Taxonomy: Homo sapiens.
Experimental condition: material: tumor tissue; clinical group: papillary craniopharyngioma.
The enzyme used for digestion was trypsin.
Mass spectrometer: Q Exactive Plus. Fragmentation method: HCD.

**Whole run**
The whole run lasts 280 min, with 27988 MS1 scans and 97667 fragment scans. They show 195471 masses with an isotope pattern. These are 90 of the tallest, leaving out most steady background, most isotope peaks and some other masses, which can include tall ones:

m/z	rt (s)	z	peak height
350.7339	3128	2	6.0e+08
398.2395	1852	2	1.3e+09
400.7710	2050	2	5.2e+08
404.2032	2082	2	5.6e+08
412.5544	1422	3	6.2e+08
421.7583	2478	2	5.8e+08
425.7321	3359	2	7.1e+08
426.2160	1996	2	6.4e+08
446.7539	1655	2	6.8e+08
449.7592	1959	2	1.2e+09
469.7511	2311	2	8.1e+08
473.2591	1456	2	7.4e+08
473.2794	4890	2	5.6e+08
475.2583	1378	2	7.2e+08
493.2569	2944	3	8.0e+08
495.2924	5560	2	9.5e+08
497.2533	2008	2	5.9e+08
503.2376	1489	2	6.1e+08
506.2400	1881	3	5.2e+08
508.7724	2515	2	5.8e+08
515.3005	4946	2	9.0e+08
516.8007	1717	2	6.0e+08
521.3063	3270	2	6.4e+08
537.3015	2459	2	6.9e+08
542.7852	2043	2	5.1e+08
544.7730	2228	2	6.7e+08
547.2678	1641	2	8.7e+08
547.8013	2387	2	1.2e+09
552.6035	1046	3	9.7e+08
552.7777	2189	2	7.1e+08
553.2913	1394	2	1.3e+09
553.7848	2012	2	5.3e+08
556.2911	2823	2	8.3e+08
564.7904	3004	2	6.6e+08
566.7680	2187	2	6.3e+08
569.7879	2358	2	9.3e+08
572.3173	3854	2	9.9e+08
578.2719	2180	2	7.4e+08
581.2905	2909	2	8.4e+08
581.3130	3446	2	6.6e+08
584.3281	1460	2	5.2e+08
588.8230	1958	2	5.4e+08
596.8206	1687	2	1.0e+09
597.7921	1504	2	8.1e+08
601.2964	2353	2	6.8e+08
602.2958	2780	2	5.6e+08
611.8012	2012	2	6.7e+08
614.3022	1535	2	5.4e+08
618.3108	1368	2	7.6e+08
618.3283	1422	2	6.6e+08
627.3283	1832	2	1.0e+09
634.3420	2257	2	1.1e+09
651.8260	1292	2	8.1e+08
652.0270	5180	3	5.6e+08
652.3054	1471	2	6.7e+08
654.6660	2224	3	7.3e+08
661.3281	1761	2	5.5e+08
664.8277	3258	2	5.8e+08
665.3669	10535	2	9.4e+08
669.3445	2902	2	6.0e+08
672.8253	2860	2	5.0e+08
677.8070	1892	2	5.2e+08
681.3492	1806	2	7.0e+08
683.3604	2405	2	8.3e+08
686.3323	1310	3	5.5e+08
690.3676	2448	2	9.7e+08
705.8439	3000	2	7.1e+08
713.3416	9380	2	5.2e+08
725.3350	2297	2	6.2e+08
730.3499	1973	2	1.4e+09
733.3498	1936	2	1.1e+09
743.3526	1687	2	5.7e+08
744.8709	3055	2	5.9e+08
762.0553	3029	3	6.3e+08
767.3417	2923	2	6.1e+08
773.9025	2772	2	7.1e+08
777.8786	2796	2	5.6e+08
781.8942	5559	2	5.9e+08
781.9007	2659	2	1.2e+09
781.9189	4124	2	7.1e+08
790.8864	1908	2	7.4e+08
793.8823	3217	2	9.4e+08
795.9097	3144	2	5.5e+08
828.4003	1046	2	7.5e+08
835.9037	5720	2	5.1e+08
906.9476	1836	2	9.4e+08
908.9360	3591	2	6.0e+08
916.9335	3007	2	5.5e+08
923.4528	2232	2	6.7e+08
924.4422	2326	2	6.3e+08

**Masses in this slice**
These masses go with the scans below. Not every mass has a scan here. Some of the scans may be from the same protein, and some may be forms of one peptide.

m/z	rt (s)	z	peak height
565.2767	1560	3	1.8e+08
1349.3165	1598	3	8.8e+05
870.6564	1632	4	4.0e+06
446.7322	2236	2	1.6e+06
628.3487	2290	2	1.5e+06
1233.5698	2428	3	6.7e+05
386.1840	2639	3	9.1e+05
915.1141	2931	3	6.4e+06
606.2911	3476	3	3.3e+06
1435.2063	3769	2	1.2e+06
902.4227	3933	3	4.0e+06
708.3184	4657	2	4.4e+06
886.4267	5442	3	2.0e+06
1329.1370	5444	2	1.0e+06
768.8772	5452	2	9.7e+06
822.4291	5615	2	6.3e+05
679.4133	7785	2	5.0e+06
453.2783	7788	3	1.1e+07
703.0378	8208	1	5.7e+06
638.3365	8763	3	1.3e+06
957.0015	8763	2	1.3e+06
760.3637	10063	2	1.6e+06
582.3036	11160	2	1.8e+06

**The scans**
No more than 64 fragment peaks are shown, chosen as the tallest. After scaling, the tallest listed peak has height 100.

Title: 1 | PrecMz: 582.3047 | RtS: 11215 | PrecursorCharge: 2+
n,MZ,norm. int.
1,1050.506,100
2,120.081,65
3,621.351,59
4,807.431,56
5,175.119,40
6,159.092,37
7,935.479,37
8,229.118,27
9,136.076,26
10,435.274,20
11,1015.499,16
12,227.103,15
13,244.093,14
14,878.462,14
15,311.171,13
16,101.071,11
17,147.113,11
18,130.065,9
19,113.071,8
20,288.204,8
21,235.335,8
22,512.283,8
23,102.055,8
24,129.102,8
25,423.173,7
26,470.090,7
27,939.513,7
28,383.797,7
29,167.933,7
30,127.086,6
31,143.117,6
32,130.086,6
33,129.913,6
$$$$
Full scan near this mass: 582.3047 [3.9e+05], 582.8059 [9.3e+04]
Peptide: LDGAWWFLR
Reliability: 99%
Identified fragments:
- y(1), 175.119
- y(2), 288.204
- y(3), 435.274
- y(4), 621.351
- y(5), 807.431
- y(6), 878.462
- y(7), 935.479
- y(8), 1050.506
- b(2), 229.118
- int DGA, 244.093
- imm F, 120.081
- imm W, 159.092

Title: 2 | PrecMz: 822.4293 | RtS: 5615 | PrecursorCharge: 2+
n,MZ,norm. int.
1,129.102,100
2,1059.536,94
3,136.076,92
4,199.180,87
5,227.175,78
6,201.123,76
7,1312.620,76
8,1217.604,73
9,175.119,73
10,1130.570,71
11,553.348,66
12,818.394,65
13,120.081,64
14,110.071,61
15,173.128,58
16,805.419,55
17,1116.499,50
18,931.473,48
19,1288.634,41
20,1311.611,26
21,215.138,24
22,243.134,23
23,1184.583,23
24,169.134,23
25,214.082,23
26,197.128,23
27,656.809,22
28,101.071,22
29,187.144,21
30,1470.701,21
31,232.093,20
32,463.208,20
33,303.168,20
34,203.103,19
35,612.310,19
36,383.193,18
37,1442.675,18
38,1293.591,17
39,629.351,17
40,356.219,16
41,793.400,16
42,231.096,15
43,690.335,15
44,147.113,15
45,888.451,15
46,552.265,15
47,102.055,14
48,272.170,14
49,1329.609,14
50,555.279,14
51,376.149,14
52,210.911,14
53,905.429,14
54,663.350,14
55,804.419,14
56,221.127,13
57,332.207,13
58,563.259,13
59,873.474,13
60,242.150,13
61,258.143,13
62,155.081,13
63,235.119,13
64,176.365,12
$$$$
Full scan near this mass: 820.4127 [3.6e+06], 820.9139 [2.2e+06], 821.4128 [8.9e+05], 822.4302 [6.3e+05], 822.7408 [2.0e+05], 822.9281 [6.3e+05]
Peptide: ILEASAGAIQNLC(cam)AGR
Reliability: 99%
Identified fragments:
- y(1), 175.119
- y(4), 463.208
- y(6), 690.335
- y(7), 818.394
- y(8), 931.473
- y(10), 1059.536
- y(11), 1130.570
- y(12), 1217.604
- y(13), 1288.634
- b(2), 227.175
- b(3), 356.219
- a(2), 199.180
- int GAI, 242.150
- imm Q, 101.071
- imm E, 102.055

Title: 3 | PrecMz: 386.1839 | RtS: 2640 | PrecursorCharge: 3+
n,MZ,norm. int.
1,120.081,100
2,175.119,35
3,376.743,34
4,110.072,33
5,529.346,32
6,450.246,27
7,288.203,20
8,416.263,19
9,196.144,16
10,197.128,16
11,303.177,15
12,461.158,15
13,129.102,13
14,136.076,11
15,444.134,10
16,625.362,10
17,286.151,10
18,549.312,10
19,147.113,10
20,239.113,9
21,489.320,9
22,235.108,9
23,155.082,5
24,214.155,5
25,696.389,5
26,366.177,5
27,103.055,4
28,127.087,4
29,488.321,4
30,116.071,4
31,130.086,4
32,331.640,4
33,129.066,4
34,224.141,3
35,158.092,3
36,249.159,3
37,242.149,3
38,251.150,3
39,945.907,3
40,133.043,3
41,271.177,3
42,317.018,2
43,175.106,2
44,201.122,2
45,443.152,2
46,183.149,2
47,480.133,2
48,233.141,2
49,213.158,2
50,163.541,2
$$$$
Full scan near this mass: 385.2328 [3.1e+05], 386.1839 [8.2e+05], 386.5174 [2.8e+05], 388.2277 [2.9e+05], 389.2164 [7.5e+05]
Peptide: C(cam)YHFVFQR
Reliability: 99%
Identified fragments:
- y(1), 175.119
- y(2), 303.177
- y(3), 450.246
- y(4), 549.312
- y(5), 696.389
- b(3), 461.158
- y(1)-NH3, 158.092
- y(2)-NH3, 286.151
- b(3)-H2O, 443.152
- a(1), 133.043
- imm H, 110.072
- imm F, 120.081
- imm Y, 136.076

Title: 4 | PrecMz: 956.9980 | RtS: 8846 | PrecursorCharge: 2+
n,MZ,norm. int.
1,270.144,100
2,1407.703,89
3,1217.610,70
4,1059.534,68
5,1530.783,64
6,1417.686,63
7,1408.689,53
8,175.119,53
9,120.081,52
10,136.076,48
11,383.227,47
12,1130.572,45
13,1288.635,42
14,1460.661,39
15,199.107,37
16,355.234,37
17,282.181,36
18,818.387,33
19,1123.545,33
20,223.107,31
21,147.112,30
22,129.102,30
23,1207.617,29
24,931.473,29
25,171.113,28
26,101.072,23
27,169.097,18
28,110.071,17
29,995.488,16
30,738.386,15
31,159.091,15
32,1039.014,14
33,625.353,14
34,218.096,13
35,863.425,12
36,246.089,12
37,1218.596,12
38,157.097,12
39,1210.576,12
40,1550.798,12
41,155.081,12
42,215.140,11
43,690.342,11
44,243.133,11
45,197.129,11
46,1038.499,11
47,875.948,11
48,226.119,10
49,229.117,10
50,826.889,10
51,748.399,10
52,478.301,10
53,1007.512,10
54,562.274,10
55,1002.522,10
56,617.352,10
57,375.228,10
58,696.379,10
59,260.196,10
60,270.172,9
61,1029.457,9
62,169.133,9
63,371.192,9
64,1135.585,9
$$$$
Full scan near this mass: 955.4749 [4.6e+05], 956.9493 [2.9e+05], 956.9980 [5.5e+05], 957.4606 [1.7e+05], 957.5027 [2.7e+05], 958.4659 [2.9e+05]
Compared with scan 2, the neutral mass is about 269.14 Da heavier. Recurring here: that scan's y(1), y(6), y(7), y(8), y(10), y(11), y(12) and y(13). Shifted by that mass: that scan's b(3) to 625.353 (b(6) here).
Peptide: TPAILEASAGAIQNLC(cam)AGR
Reliability: 99%
Identified fragments:
- y(1), 175.119
- y(6), 690.342
- y(7), 818.387
- y(8), 931.473
- y(9), 1002.522
- y(10), 1059.534
- y(11), 1130.572
- y(12), 1217.610
- y(13), 1288.635
- y(14), 1417.686
- y(15), 1530.783
- b(2), 199.107
- b(3), 270.144
- b(4), 383.227
- b(6), 625.353
- b(7), 696.379
- b(5)-H2O, 478.301
- a(2), 171.113
- a(4), 355.234
- int PA, 169.097
- int LE-CO, 215.140
- int LE, 243.133
- int PAI, 282.181
- imm Q, 101.072

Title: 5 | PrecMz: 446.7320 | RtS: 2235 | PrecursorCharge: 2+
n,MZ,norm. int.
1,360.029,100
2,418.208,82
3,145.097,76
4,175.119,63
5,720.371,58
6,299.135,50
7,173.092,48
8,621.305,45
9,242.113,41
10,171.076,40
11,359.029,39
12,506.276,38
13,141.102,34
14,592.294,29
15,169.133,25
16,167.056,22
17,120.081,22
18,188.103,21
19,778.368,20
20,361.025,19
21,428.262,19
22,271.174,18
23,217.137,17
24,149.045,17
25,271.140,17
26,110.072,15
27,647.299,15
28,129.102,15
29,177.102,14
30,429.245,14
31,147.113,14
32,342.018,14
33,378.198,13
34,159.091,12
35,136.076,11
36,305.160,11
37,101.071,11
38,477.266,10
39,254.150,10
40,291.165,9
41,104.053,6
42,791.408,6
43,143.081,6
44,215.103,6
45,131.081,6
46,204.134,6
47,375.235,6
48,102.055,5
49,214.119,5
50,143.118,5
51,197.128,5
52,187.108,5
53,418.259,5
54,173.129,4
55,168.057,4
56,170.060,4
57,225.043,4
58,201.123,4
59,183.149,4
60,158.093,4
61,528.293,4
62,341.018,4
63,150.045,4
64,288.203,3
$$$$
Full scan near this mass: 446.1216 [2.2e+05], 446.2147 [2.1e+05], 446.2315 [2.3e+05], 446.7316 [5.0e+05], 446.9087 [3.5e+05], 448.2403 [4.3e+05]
Peptide: TAVDMISR
Reliability: 98%
Identified fragments:
- y(1), 175.119
- y(3), 375.235
- y(4), 506.276
- y(5), 621.305
- y(6), 720.371
- y(7), 791.408
- b(2), 173.092
- y(1)-NH3, 158.093
- b(3)-H2O, 254.150
- a(2), 145.097
- imm M, 104.053

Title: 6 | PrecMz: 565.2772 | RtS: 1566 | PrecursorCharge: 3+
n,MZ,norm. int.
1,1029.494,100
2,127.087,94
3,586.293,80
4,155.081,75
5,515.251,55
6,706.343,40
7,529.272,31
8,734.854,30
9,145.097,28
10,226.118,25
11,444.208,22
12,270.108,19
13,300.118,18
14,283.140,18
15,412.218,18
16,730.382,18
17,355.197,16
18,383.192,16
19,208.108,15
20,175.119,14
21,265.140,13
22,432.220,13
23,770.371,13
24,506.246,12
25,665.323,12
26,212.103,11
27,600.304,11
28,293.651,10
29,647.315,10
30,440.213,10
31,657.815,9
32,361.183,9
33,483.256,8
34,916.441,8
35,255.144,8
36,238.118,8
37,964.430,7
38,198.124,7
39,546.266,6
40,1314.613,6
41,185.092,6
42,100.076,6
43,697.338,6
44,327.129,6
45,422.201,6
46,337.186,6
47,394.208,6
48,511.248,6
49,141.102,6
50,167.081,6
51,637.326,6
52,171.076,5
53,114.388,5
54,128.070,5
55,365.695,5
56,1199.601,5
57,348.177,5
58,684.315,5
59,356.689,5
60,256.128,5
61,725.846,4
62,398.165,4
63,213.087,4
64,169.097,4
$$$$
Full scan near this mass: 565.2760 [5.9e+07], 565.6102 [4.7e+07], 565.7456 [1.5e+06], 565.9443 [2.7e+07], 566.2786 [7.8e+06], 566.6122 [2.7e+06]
Peptide: not identified

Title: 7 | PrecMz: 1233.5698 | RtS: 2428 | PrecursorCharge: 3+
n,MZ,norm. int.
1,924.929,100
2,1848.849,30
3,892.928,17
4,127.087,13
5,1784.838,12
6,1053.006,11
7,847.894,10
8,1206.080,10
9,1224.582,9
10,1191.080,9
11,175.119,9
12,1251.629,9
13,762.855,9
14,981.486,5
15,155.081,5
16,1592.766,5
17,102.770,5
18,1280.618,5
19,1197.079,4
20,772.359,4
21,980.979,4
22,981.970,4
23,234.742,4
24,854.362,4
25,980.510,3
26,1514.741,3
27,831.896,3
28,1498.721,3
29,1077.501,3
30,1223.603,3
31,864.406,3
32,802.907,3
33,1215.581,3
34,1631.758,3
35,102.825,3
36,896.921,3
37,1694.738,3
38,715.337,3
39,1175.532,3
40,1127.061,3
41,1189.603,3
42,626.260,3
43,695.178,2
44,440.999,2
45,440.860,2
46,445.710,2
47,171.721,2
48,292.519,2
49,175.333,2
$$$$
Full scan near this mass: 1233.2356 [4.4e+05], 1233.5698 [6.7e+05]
Peptide: unknown

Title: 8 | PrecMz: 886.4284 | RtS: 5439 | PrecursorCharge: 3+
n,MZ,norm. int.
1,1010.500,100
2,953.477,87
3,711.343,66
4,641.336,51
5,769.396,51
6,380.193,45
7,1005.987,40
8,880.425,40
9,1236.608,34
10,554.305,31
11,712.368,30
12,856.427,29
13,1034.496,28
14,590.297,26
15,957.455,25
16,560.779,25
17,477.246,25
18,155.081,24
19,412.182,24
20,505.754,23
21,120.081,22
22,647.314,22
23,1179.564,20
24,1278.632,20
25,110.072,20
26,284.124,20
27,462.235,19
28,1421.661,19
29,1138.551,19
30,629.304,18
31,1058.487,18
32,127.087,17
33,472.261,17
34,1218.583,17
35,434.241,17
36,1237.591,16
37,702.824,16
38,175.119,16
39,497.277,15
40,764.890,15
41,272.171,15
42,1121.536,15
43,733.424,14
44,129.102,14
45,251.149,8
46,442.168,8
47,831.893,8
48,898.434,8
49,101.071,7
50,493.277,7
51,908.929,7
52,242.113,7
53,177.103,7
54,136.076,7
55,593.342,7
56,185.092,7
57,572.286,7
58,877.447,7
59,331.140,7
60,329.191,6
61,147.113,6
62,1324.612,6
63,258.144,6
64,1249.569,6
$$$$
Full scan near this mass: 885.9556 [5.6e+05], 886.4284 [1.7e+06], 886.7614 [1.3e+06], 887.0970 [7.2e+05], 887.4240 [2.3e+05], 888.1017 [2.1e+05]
Peptide: GFSGLQGPPGPPGSPGEQGPSGASGPAGPR
Reliability: 99%
Identified fragments:
- y(1), 175.119
- y(2), 272.171
- y(3), 329.191
- y(5), 497.277
- y(6), 554.305
- y(7), 641.336
- y(8), 712.368
- y(9), 769.396
- y(10), 856.427
- y(11), 953.477
- y(11)++, 477.246
- y(12), 1010.500
- y(12)++, 505.754
- y(13), 1138.551
- y(15), 1324.612
- y(16), 1421.661
- y(16)++, 711.343
- y(19)++, 831.893
- y(20)++, 880.425
- y(21)++, 908.929
- y(22)++, 957.455
- y(23)++, 1005.987
- y(24)++, 1034.496
- b(5), 462.235
- b(6), 590.297
- b(7), 647.314
- b(10), 898.434
- b(14), 1236.608
- y(13)-NH3, 1121.536
- y(13)-H2O++, 560.779
- y(16)-NH3++, 702.824
- b(4)-H2O, 331.140
- b(6)-H2O, 572.286
- b(7)-H2O, 629.304
- b(14)-H2O, 1218.583
- a(2), 177.103
- a(5), 434.241
- int GP-CO, 127.087
- int GP, 155.081
- int SP, 185.092
- int PGS, 242.113
- int SGL, 258.144
- int PGE, 284.124
- int QGPP, 380.193
- int PGEQ, 412.182
- imm Q, 101.071
- imm F, 120.081

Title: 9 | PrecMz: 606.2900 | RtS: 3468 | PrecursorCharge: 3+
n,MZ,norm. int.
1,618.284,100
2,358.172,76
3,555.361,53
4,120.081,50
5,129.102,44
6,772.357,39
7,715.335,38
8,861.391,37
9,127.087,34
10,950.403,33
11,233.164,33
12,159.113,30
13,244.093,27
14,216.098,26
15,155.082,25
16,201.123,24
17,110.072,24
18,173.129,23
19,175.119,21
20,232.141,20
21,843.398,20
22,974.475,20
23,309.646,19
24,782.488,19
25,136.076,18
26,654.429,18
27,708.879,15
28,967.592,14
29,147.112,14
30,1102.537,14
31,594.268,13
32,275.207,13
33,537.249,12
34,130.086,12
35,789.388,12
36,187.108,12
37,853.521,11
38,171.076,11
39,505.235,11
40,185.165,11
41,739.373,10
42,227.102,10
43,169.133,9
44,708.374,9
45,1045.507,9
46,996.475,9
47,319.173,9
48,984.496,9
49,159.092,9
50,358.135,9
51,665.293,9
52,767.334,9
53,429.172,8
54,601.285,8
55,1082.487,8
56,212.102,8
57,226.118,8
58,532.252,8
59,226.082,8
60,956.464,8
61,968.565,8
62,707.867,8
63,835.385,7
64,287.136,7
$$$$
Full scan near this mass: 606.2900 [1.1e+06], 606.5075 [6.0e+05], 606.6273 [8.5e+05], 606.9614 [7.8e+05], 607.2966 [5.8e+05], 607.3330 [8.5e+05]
Peptide: GPPGPMGPP(ox)GLAGPP(ox)GESGR
Reliability: 65%
Identified fragments:
- y(1), 175.119
- y(2), 232.141
- y(3), 319.173
- y(5), 505.235
- y(6), 618.284
- y(6)++, 309.646
- y(7), 715.335
- y(7)++, 358.172
- y(8), 772.357
- y(9), 843.398
- b(2), 155.082
- b(6), 537.249
- b(7), 594.268
- b(10), 861.391
- b(11), 974.475
- b(12), 1045.507
- b(13), 1102.537
- y(4)-NH3++, 216.098
- y(11)-NH3, 996.475
- a(2), 127.087
- int P(ox)G, 171.076
- int AGP, 226.118

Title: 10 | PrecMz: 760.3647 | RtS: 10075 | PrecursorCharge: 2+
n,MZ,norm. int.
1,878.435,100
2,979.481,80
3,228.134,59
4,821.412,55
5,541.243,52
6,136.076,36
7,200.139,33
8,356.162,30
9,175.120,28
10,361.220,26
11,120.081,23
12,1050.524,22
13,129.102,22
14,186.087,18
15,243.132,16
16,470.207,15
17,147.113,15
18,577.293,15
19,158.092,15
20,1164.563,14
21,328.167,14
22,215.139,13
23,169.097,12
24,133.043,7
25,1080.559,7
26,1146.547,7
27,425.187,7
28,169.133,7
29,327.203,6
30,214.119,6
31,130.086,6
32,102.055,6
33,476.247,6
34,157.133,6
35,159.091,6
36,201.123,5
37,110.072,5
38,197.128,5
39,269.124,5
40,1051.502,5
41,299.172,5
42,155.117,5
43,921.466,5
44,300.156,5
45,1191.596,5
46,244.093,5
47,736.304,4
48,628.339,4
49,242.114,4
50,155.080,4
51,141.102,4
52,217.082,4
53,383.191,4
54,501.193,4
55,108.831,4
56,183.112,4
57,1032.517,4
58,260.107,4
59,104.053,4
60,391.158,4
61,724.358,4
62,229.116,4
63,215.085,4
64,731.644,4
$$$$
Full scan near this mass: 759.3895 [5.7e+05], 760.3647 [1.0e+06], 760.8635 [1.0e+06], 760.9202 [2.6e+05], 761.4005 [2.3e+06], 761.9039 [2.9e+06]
Peptide: C(pyrocam)VINATGPFTDSVR
Reliability: 70%
Identified fragments:
- y(1), 175.120
- y(3), 361.220
- y(4), 476.247
- y(5), 577.293
- y(6), 724.358
- y(7), 821.412
- y(8), 878.435
- y(9), 979.481
- y(10), 1050.524
- y(11), 1164.563
- b(3), 356.162
- b(4), 470.207
- b(5), 541.243
- y(1)-NH3, 158.092
- y(10)-H2O, 1032.517
- y(11)-H2O, 1146.547
- a(2), 215.085
- a(3), 328.167
- int GP, 155.080
- int NA, 186.087
- int IN-CO, 200.139
- int TD, 217.082
- int IN, 228.134
- int INA, 299.172
- int VIN, 327.203
- imm F, 120.081

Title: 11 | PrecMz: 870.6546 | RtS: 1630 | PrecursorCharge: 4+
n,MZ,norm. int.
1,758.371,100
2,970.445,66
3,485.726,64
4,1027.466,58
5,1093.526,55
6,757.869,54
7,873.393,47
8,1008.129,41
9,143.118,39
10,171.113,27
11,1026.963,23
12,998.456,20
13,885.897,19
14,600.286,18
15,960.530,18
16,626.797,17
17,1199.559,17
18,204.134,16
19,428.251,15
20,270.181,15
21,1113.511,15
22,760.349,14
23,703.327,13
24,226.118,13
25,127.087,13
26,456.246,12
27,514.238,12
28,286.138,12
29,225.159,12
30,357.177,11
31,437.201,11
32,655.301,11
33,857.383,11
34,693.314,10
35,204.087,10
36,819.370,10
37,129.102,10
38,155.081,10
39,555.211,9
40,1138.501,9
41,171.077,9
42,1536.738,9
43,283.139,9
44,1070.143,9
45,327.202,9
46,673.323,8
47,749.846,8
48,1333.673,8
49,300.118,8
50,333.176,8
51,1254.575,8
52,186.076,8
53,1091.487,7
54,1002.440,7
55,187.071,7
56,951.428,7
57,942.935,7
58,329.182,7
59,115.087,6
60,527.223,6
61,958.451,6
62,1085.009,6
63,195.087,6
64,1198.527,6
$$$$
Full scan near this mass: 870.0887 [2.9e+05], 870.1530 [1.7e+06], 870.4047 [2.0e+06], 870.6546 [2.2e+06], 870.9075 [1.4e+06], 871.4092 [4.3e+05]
Peptide: not identified

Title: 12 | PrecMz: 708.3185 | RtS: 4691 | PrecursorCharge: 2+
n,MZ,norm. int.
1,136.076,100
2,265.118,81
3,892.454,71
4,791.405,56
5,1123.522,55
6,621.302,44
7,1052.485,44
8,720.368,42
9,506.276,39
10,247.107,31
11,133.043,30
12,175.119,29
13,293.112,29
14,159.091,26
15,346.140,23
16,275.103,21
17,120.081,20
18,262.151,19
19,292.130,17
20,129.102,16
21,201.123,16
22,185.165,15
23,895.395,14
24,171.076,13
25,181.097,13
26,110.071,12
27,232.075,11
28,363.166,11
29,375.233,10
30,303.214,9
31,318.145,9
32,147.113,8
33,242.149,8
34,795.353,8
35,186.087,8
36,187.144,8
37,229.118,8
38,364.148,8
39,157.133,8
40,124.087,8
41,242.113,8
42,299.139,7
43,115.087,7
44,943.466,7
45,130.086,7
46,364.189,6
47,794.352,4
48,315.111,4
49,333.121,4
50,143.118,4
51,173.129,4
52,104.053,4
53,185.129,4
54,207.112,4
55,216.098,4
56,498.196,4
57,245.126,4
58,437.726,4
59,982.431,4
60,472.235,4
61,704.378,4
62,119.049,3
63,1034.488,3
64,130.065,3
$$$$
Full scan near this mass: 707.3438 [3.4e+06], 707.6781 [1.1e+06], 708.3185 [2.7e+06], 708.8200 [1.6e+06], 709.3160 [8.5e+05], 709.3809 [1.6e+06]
Against scan 5, the neutral mass is about 523.17 Da heavier. The peaks in common include scan 5's y(1), y(3), y(4), y(5), y(6) and y(7).
Peptide: EYAC(cam)TAVDMISR
Reliability: 99%
Identified fragments:
- y(1), 175.119
- y(2), 262.151
- y(3), 375.233
- y(4), 506.276
- y(5), 621.302
- y(6), 720.368
- y(7), 791.405
- y(8), 892.454
- y(9), 1052.485
- y(10), 1123.522
- b(2), 293.112
- b(3), 364.148
- y(2)-NH3, 245.126
- y(8)-H2O++, 437.726
- b(2)-H2O, 275.103
- b(3)-H2O, 346.140
- a(2), 265.118
- int IS-CO, 173.129
- int IS, 201.123
- int AC(cam), 232.075
- int AC(cam)T-H2O, 315.111
- int AC(cam)T, 333.121
- imm M, 104.053
- imm C(cam), 133.043
- imm Y, 136.076

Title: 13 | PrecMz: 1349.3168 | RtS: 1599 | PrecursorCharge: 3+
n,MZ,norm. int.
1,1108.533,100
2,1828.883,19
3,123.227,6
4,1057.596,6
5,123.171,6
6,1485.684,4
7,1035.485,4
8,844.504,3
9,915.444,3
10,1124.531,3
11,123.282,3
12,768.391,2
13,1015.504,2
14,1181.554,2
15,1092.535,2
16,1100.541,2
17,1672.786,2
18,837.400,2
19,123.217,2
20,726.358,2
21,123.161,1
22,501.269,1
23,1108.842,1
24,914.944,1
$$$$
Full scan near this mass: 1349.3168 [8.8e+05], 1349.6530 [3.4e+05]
Peptide: MDTGVEVSDIGSQDAPIILSDSEEEEMIILEPDKNPK isolated at M+2
Reliability: 55%
Identified fragments:
- y(19)++, 1108.533
- b(18), 1828.883

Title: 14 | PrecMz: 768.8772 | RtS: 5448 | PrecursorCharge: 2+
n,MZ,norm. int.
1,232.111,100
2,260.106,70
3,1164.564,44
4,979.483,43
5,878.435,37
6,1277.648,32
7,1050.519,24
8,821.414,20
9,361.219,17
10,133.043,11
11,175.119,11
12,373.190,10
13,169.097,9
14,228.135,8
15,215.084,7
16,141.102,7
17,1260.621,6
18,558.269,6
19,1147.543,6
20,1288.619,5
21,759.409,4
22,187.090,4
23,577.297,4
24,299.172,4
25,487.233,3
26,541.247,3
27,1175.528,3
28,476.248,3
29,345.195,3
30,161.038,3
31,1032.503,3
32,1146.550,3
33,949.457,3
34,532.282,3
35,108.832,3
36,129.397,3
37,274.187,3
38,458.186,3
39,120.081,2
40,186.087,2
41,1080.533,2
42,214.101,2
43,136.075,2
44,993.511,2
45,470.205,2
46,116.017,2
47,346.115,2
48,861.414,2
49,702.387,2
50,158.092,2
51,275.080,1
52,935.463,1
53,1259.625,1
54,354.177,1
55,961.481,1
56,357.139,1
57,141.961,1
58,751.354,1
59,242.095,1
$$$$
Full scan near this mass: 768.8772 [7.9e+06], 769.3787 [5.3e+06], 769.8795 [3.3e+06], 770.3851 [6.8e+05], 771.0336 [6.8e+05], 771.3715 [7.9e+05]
Peptide: C(cam)VINATGPFTDSVR
Reliability: 99%
Identified fragments:
- y(1), 175.119
- y(2), 274.187
- y(3), 361.219
- y(4), 476.248
- y(5), 577.297
- y(7), 821.414
- y(8), 878.435
- y(9), 979.483
- y(10), 1050.519
- y(11), 1164.564
- y(12), 1277.648
- b(2), 260.106
- b(3), 373.190
- b(4), 487.233
- b(5), 558.269
- y(1)-NH3, 158.092
- y(8)-NH3, 861.414
- y(9)-H2O, 961.481
- y(10)-H2O, 1032.503
- y(11)-H2O, 1146.550
- y(11)-NH3, 1147.543
- y(12)-NH3, 1260.621
- b(2)-H2O, 242.095
- b(4)-NH3, 470.205
- b(5)-NH3, 541.247
- a(1), 133.043
- a(2), 232.111
- a(3), 345.195
- int NA, 186.087
- int IN, 228.135
- int INA, 299.172
- imm F, 120.081

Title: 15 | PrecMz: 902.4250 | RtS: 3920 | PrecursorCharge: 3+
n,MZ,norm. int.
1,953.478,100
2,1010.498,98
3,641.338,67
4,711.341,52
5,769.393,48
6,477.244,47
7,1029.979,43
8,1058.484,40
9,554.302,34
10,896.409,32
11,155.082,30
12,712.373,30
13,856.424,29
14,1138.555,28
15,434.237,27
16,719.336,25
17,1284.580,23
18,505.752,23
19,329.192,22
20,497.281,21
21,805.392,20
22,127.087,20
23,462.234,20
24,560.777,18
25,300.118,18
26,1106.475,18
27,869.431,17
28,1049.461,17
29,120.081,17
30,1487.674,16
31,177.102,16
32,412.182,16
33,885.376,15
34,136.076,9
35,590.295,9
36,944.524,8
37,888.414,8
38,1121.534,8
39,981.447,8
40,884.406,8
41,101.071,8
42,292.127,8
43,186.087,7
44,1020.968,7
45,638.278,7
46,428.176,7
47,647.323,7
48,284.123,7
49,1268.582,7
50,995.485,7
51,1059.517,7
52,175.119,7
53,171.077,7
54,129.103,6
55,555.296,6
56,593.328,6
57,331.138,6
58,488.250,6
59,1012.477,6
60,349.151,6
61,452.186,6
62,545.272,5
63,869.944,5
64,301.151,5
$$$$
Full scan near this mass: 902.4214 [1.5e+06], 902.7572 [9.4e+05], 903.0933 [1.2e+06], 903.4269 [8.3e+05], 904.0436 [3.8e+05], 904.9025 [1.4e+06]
Compared with scan 8, this peptide measures about 47.99 Da heavier. The peaks in common include that scan's y(8), y(9), y(10), y(11), y(11)++, y(12), y(12)++ and y(13). Moved by the same mass, divided by the ion's charge: that scan's y(22)++ to 981.447, y(23)++ to 1029.979, y(24)++ to 1058.484.
Peptide: GFSGLQGPP(ox)GPP(ox)GSP(ox)GEQGPSGASGPAGPR
Reliability: 55%
Not ruled out: GFSGLQGPP(ox)GP(ox)P(ox)GSPGEQGPSGASGPAGPR 15%
Positional isomers that this scan does not fully resolve.
Identified fragments (best match):
- y(1), 175.119
- y(3), 329.192
- y(5), 497.281
- y(6), 554.302
- y(7), 641.338
- y(8), 712.373
- y(9), 769.393
- y(10), 856.424
- y(11), 953.478
- y(11)++, 477.244
- y(12), 1010.498
- y(12)++, 505.752
- y(13), 1138.555
- y(16)++, 719.336
- y(20)++, 896.409
- y(22)++, 981.447
- y(23)++, 1029.979
- y(24)++, 1058.484
- b(3), 292.127
- b(4), 349.151
- b(5), 462.234
- b(6), 590.295
- b(7), 647.323
- b(14), 1268.582
- y(13)-NH3, 1121.534
- y(13)-H2O++, 560.777
- y(23)-H2O++, 1020.968
- b(4)-H2O, 331.138
- a(2), 177.102
- a(5), 434.237
- int GP-CO, 127.087
- int GP, 155.082
- int P(ox)G, 171.077
- int QG, 186.087
- int P(ox)GE, 300.118
- int EQGP, 412.182
- int P(ox)GEQ, 428.176
- imm Q, 101.071
- imm F, 120.081

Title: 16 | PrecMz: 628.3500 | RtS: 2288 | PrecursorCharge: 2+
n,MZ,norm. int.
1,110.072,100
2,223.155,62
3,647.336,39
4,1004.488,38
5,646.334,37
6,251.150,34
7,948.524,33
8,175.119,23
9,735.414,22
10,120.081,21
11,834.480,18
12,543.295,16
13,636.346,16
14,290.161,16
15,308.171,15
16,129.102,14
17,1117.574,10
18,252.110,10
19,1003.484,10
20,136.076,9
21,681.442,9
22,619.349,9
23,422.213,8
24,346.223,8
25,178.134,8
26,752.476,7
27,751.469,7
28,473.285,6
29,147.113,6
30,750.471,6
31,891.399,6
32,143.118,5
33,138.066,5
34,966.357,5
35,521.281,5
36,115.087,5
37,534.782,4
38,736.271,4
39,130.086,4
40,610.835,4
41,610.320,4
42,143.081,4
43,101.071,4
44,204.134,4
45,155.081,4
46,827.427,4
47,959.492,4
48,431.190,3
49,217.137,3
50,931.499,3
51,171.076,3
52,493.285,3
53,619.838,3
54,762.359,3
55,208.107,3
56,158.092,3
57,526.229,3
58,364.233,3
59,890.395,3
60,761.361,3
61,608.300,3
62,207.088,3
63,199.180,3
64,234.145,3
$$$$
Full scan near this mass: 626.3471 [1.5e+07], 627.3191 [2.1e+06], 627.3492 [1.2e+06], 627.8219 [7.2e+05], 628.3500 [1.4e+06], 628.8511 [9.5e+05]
Peptide: GLHNVVYGIQR
Reliability: 99%
Identified fragments:
- y(1), 175.119
- y(4), 473.285
- y(5), 636.346
- y(6), 735.414
- y(7), 834.480
- y(8), 948.524
- y(9)++, 543.295
- b(3), 308.171
- b(4), 422.213
- b(5), 521.281
- y(1)-NH3, 158.092
- y(8)-NH3, 931.499
- y(9)-NH3++, 534.782
- b(3)-H2O, 290.161
- a(2), 143.118
- a(5), 493.285
- parent-NH3++, 619.838
- int LH-CO, 223.155
- int LH, 251.150
- int HN, 252.110
- imm Q, 101.071
- imm H, 110.072
- imm Y, 136.076

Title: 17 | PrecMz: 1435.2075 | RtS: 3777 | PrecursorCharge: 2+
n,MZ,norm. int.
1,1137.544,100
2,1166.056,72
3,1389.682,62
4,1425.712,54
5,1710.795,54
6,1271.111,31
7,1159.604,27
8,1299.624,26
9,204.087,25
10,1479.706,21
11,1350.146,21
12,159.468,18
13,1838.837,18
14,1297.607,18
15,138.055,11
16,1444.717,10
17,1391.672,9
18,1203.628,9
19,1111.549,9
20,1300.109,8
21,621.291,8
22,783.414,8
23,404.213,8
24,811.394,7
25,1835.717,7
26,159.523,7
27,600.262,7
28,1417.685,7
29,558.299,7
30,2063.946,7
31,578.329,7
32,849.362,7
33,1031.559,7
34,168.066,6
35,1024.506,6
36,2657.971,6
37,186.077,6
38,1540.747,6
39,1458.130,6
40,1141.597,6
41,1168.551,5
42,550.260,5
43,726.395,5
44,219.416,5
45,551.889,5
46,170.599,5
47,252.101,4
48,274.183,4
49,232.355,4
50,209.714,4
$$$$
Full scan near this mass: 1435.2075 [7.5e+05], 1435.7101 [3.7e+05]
Peptide: GLTGPIGPP(ox)GPAGAP(ox)GDKGESGPSGPAGPTGAR
Reliability: 35%
Identified fragments:
- y(6), 558.299
- y(8), 726.395
- y(9), 783.414
- y(12), 1024.506
- y(13), 1111.549
- y(15), 1297.607
- y(16), 1425.712
- y(17), 1540.747
- y(19), 1710.795
- y(21), 1838.837
- y(24), 2063.946
- y(26)++, 1137.544
- y(27)++, 1166.056
- y(29)++, 1271.111
- y(30)++, 1299.624
- y(31)++, 1350.146
- b(12), 1031.559
- b(14), 1159.604
- b(17), 1444.717
- b(7)-H2O, 578.329
- b(14)-H2O, 1141.597
- int P(ox)GDKGE, 600.262

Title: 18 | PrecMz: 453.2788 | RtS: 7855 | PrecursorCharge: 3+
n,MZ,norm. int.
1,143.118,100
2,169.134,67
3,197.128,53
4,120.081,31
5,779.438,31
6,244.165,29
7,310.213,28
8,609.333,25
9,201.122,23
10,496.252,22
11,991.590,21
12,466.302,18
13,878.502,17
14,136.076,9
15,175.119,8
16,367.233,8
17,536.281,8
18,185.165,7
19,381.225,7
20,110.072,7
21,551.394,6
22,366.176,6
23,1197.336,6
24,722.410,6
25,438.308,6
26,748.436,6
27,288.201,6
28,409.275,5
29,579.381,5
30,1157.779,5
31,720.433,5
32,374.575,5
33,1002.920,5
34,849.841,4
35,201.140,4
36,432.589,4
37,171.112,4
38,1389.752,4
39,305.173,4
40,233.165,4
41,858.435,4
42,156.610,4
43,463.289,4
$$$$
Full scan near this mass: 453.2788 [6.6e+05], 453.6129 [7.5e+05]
Peptide: GIPVLVGLLDHPK
Reliability: 99%
Identified fragments:
- y(2), 244.165
- y(3), 381.225
- y(4), 496.252
- y(5), 609.333
- y(5)++, 305.173
- y(6), 722.410
- y(7), 779.438
- y(8), 878.502
- y(9), 991.590
- b(2), 171.112
- b(4), 367.233
- b(6), 579.381
- a(2), 143.118
- a(6), 551.394
- int PV-CO, 169.134
- int PV, 197.128
- int IPV, 310.213
- int LDH, 366.176
- int PVLVG, 466.302
- imm H, 110.072

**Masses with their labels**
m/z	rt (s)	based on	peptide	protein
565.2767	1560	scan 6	unknown	-
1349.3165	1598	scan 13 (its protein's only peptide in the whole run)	MDTGVEVSDIGSQDAPIILSDSEEEEMIILEPDKNPK isolated at M+2 (uncertain)	EXOSC9, if the peptide is right (rests on one peptide)
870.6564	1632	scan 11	unknown	-
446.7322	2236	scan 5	TAVDMISR	GPD2
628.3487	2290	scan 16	GLHNVVYGIQR	CNOT1
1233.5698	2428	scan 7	unknown	-
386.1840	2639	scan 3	C(cam)YHFVFQR	ALG9
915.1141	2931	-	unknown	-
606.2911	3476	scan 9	GPPGPMGPP(ox)GLAGPP(ox)GESGR (uncertain)	COL1A1, if the peptide is right
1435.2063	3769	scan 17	GLTGPIGPP(ox)GPAGAP(ox)GDKGESGPSGPAGPTGAR (only a guess)	COL1A1, if the peptide is right
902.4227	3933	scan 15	GFSGLQGPP(ox)GPP(ox)GSP(ox)GEQGPSGASGPAGPR (uncertain)	COL1A1, if the peptide is right
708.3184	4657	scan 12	EYAC(cam)TAVDMISR	GPD2
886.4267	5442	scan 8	GFSGLQGPPGPPGSPGEQGPSGASGPAGPR	COL1A1
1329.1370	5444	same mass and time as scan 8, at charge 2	GFSGLQGPPGPPGSPGEQGPSGASGPAGPR	COL1A1
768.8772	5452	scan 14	C(cam)VINATGPFTDSVR	GPD2
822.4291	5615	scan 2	ILEASAGAIQNLC(cam)AGR	CTNND1
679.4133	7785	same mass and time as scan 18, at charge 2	GIPVLVGLLDHPK	CTNND1
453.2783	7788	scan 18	GIPVLVGLLDHPK	CTNND1
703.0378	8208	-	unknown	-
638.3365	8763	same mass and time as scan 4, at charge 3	TPAILEASAGAIQNLC(cam)AGR	CTNND1
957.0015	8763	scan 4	TPAILEASAGAIQNLC(cam)AGR	CTNND1
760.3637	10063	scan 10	C(pyrocam)VINATGPFTDSVR (uncertain)	GPD2, if the peptide is right
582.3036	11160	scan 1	LDGAWWFLR	TINAGL1

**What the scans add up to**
- Scans 2, 4 and 18: 3 peptides of Catenin delta-1 (CTNND1, O60716). These scans cover residues 409-421 and 677-695 of its 968 residues.
- Scans 5, 12 and 14: 3 peptides of Glycerol-3-phosphate dehydrogenase, mitochondrial (GPD2, P43304). These scans cover residues 285-298 and 543-554 of its 727 residues. Scan 10 may belong here too.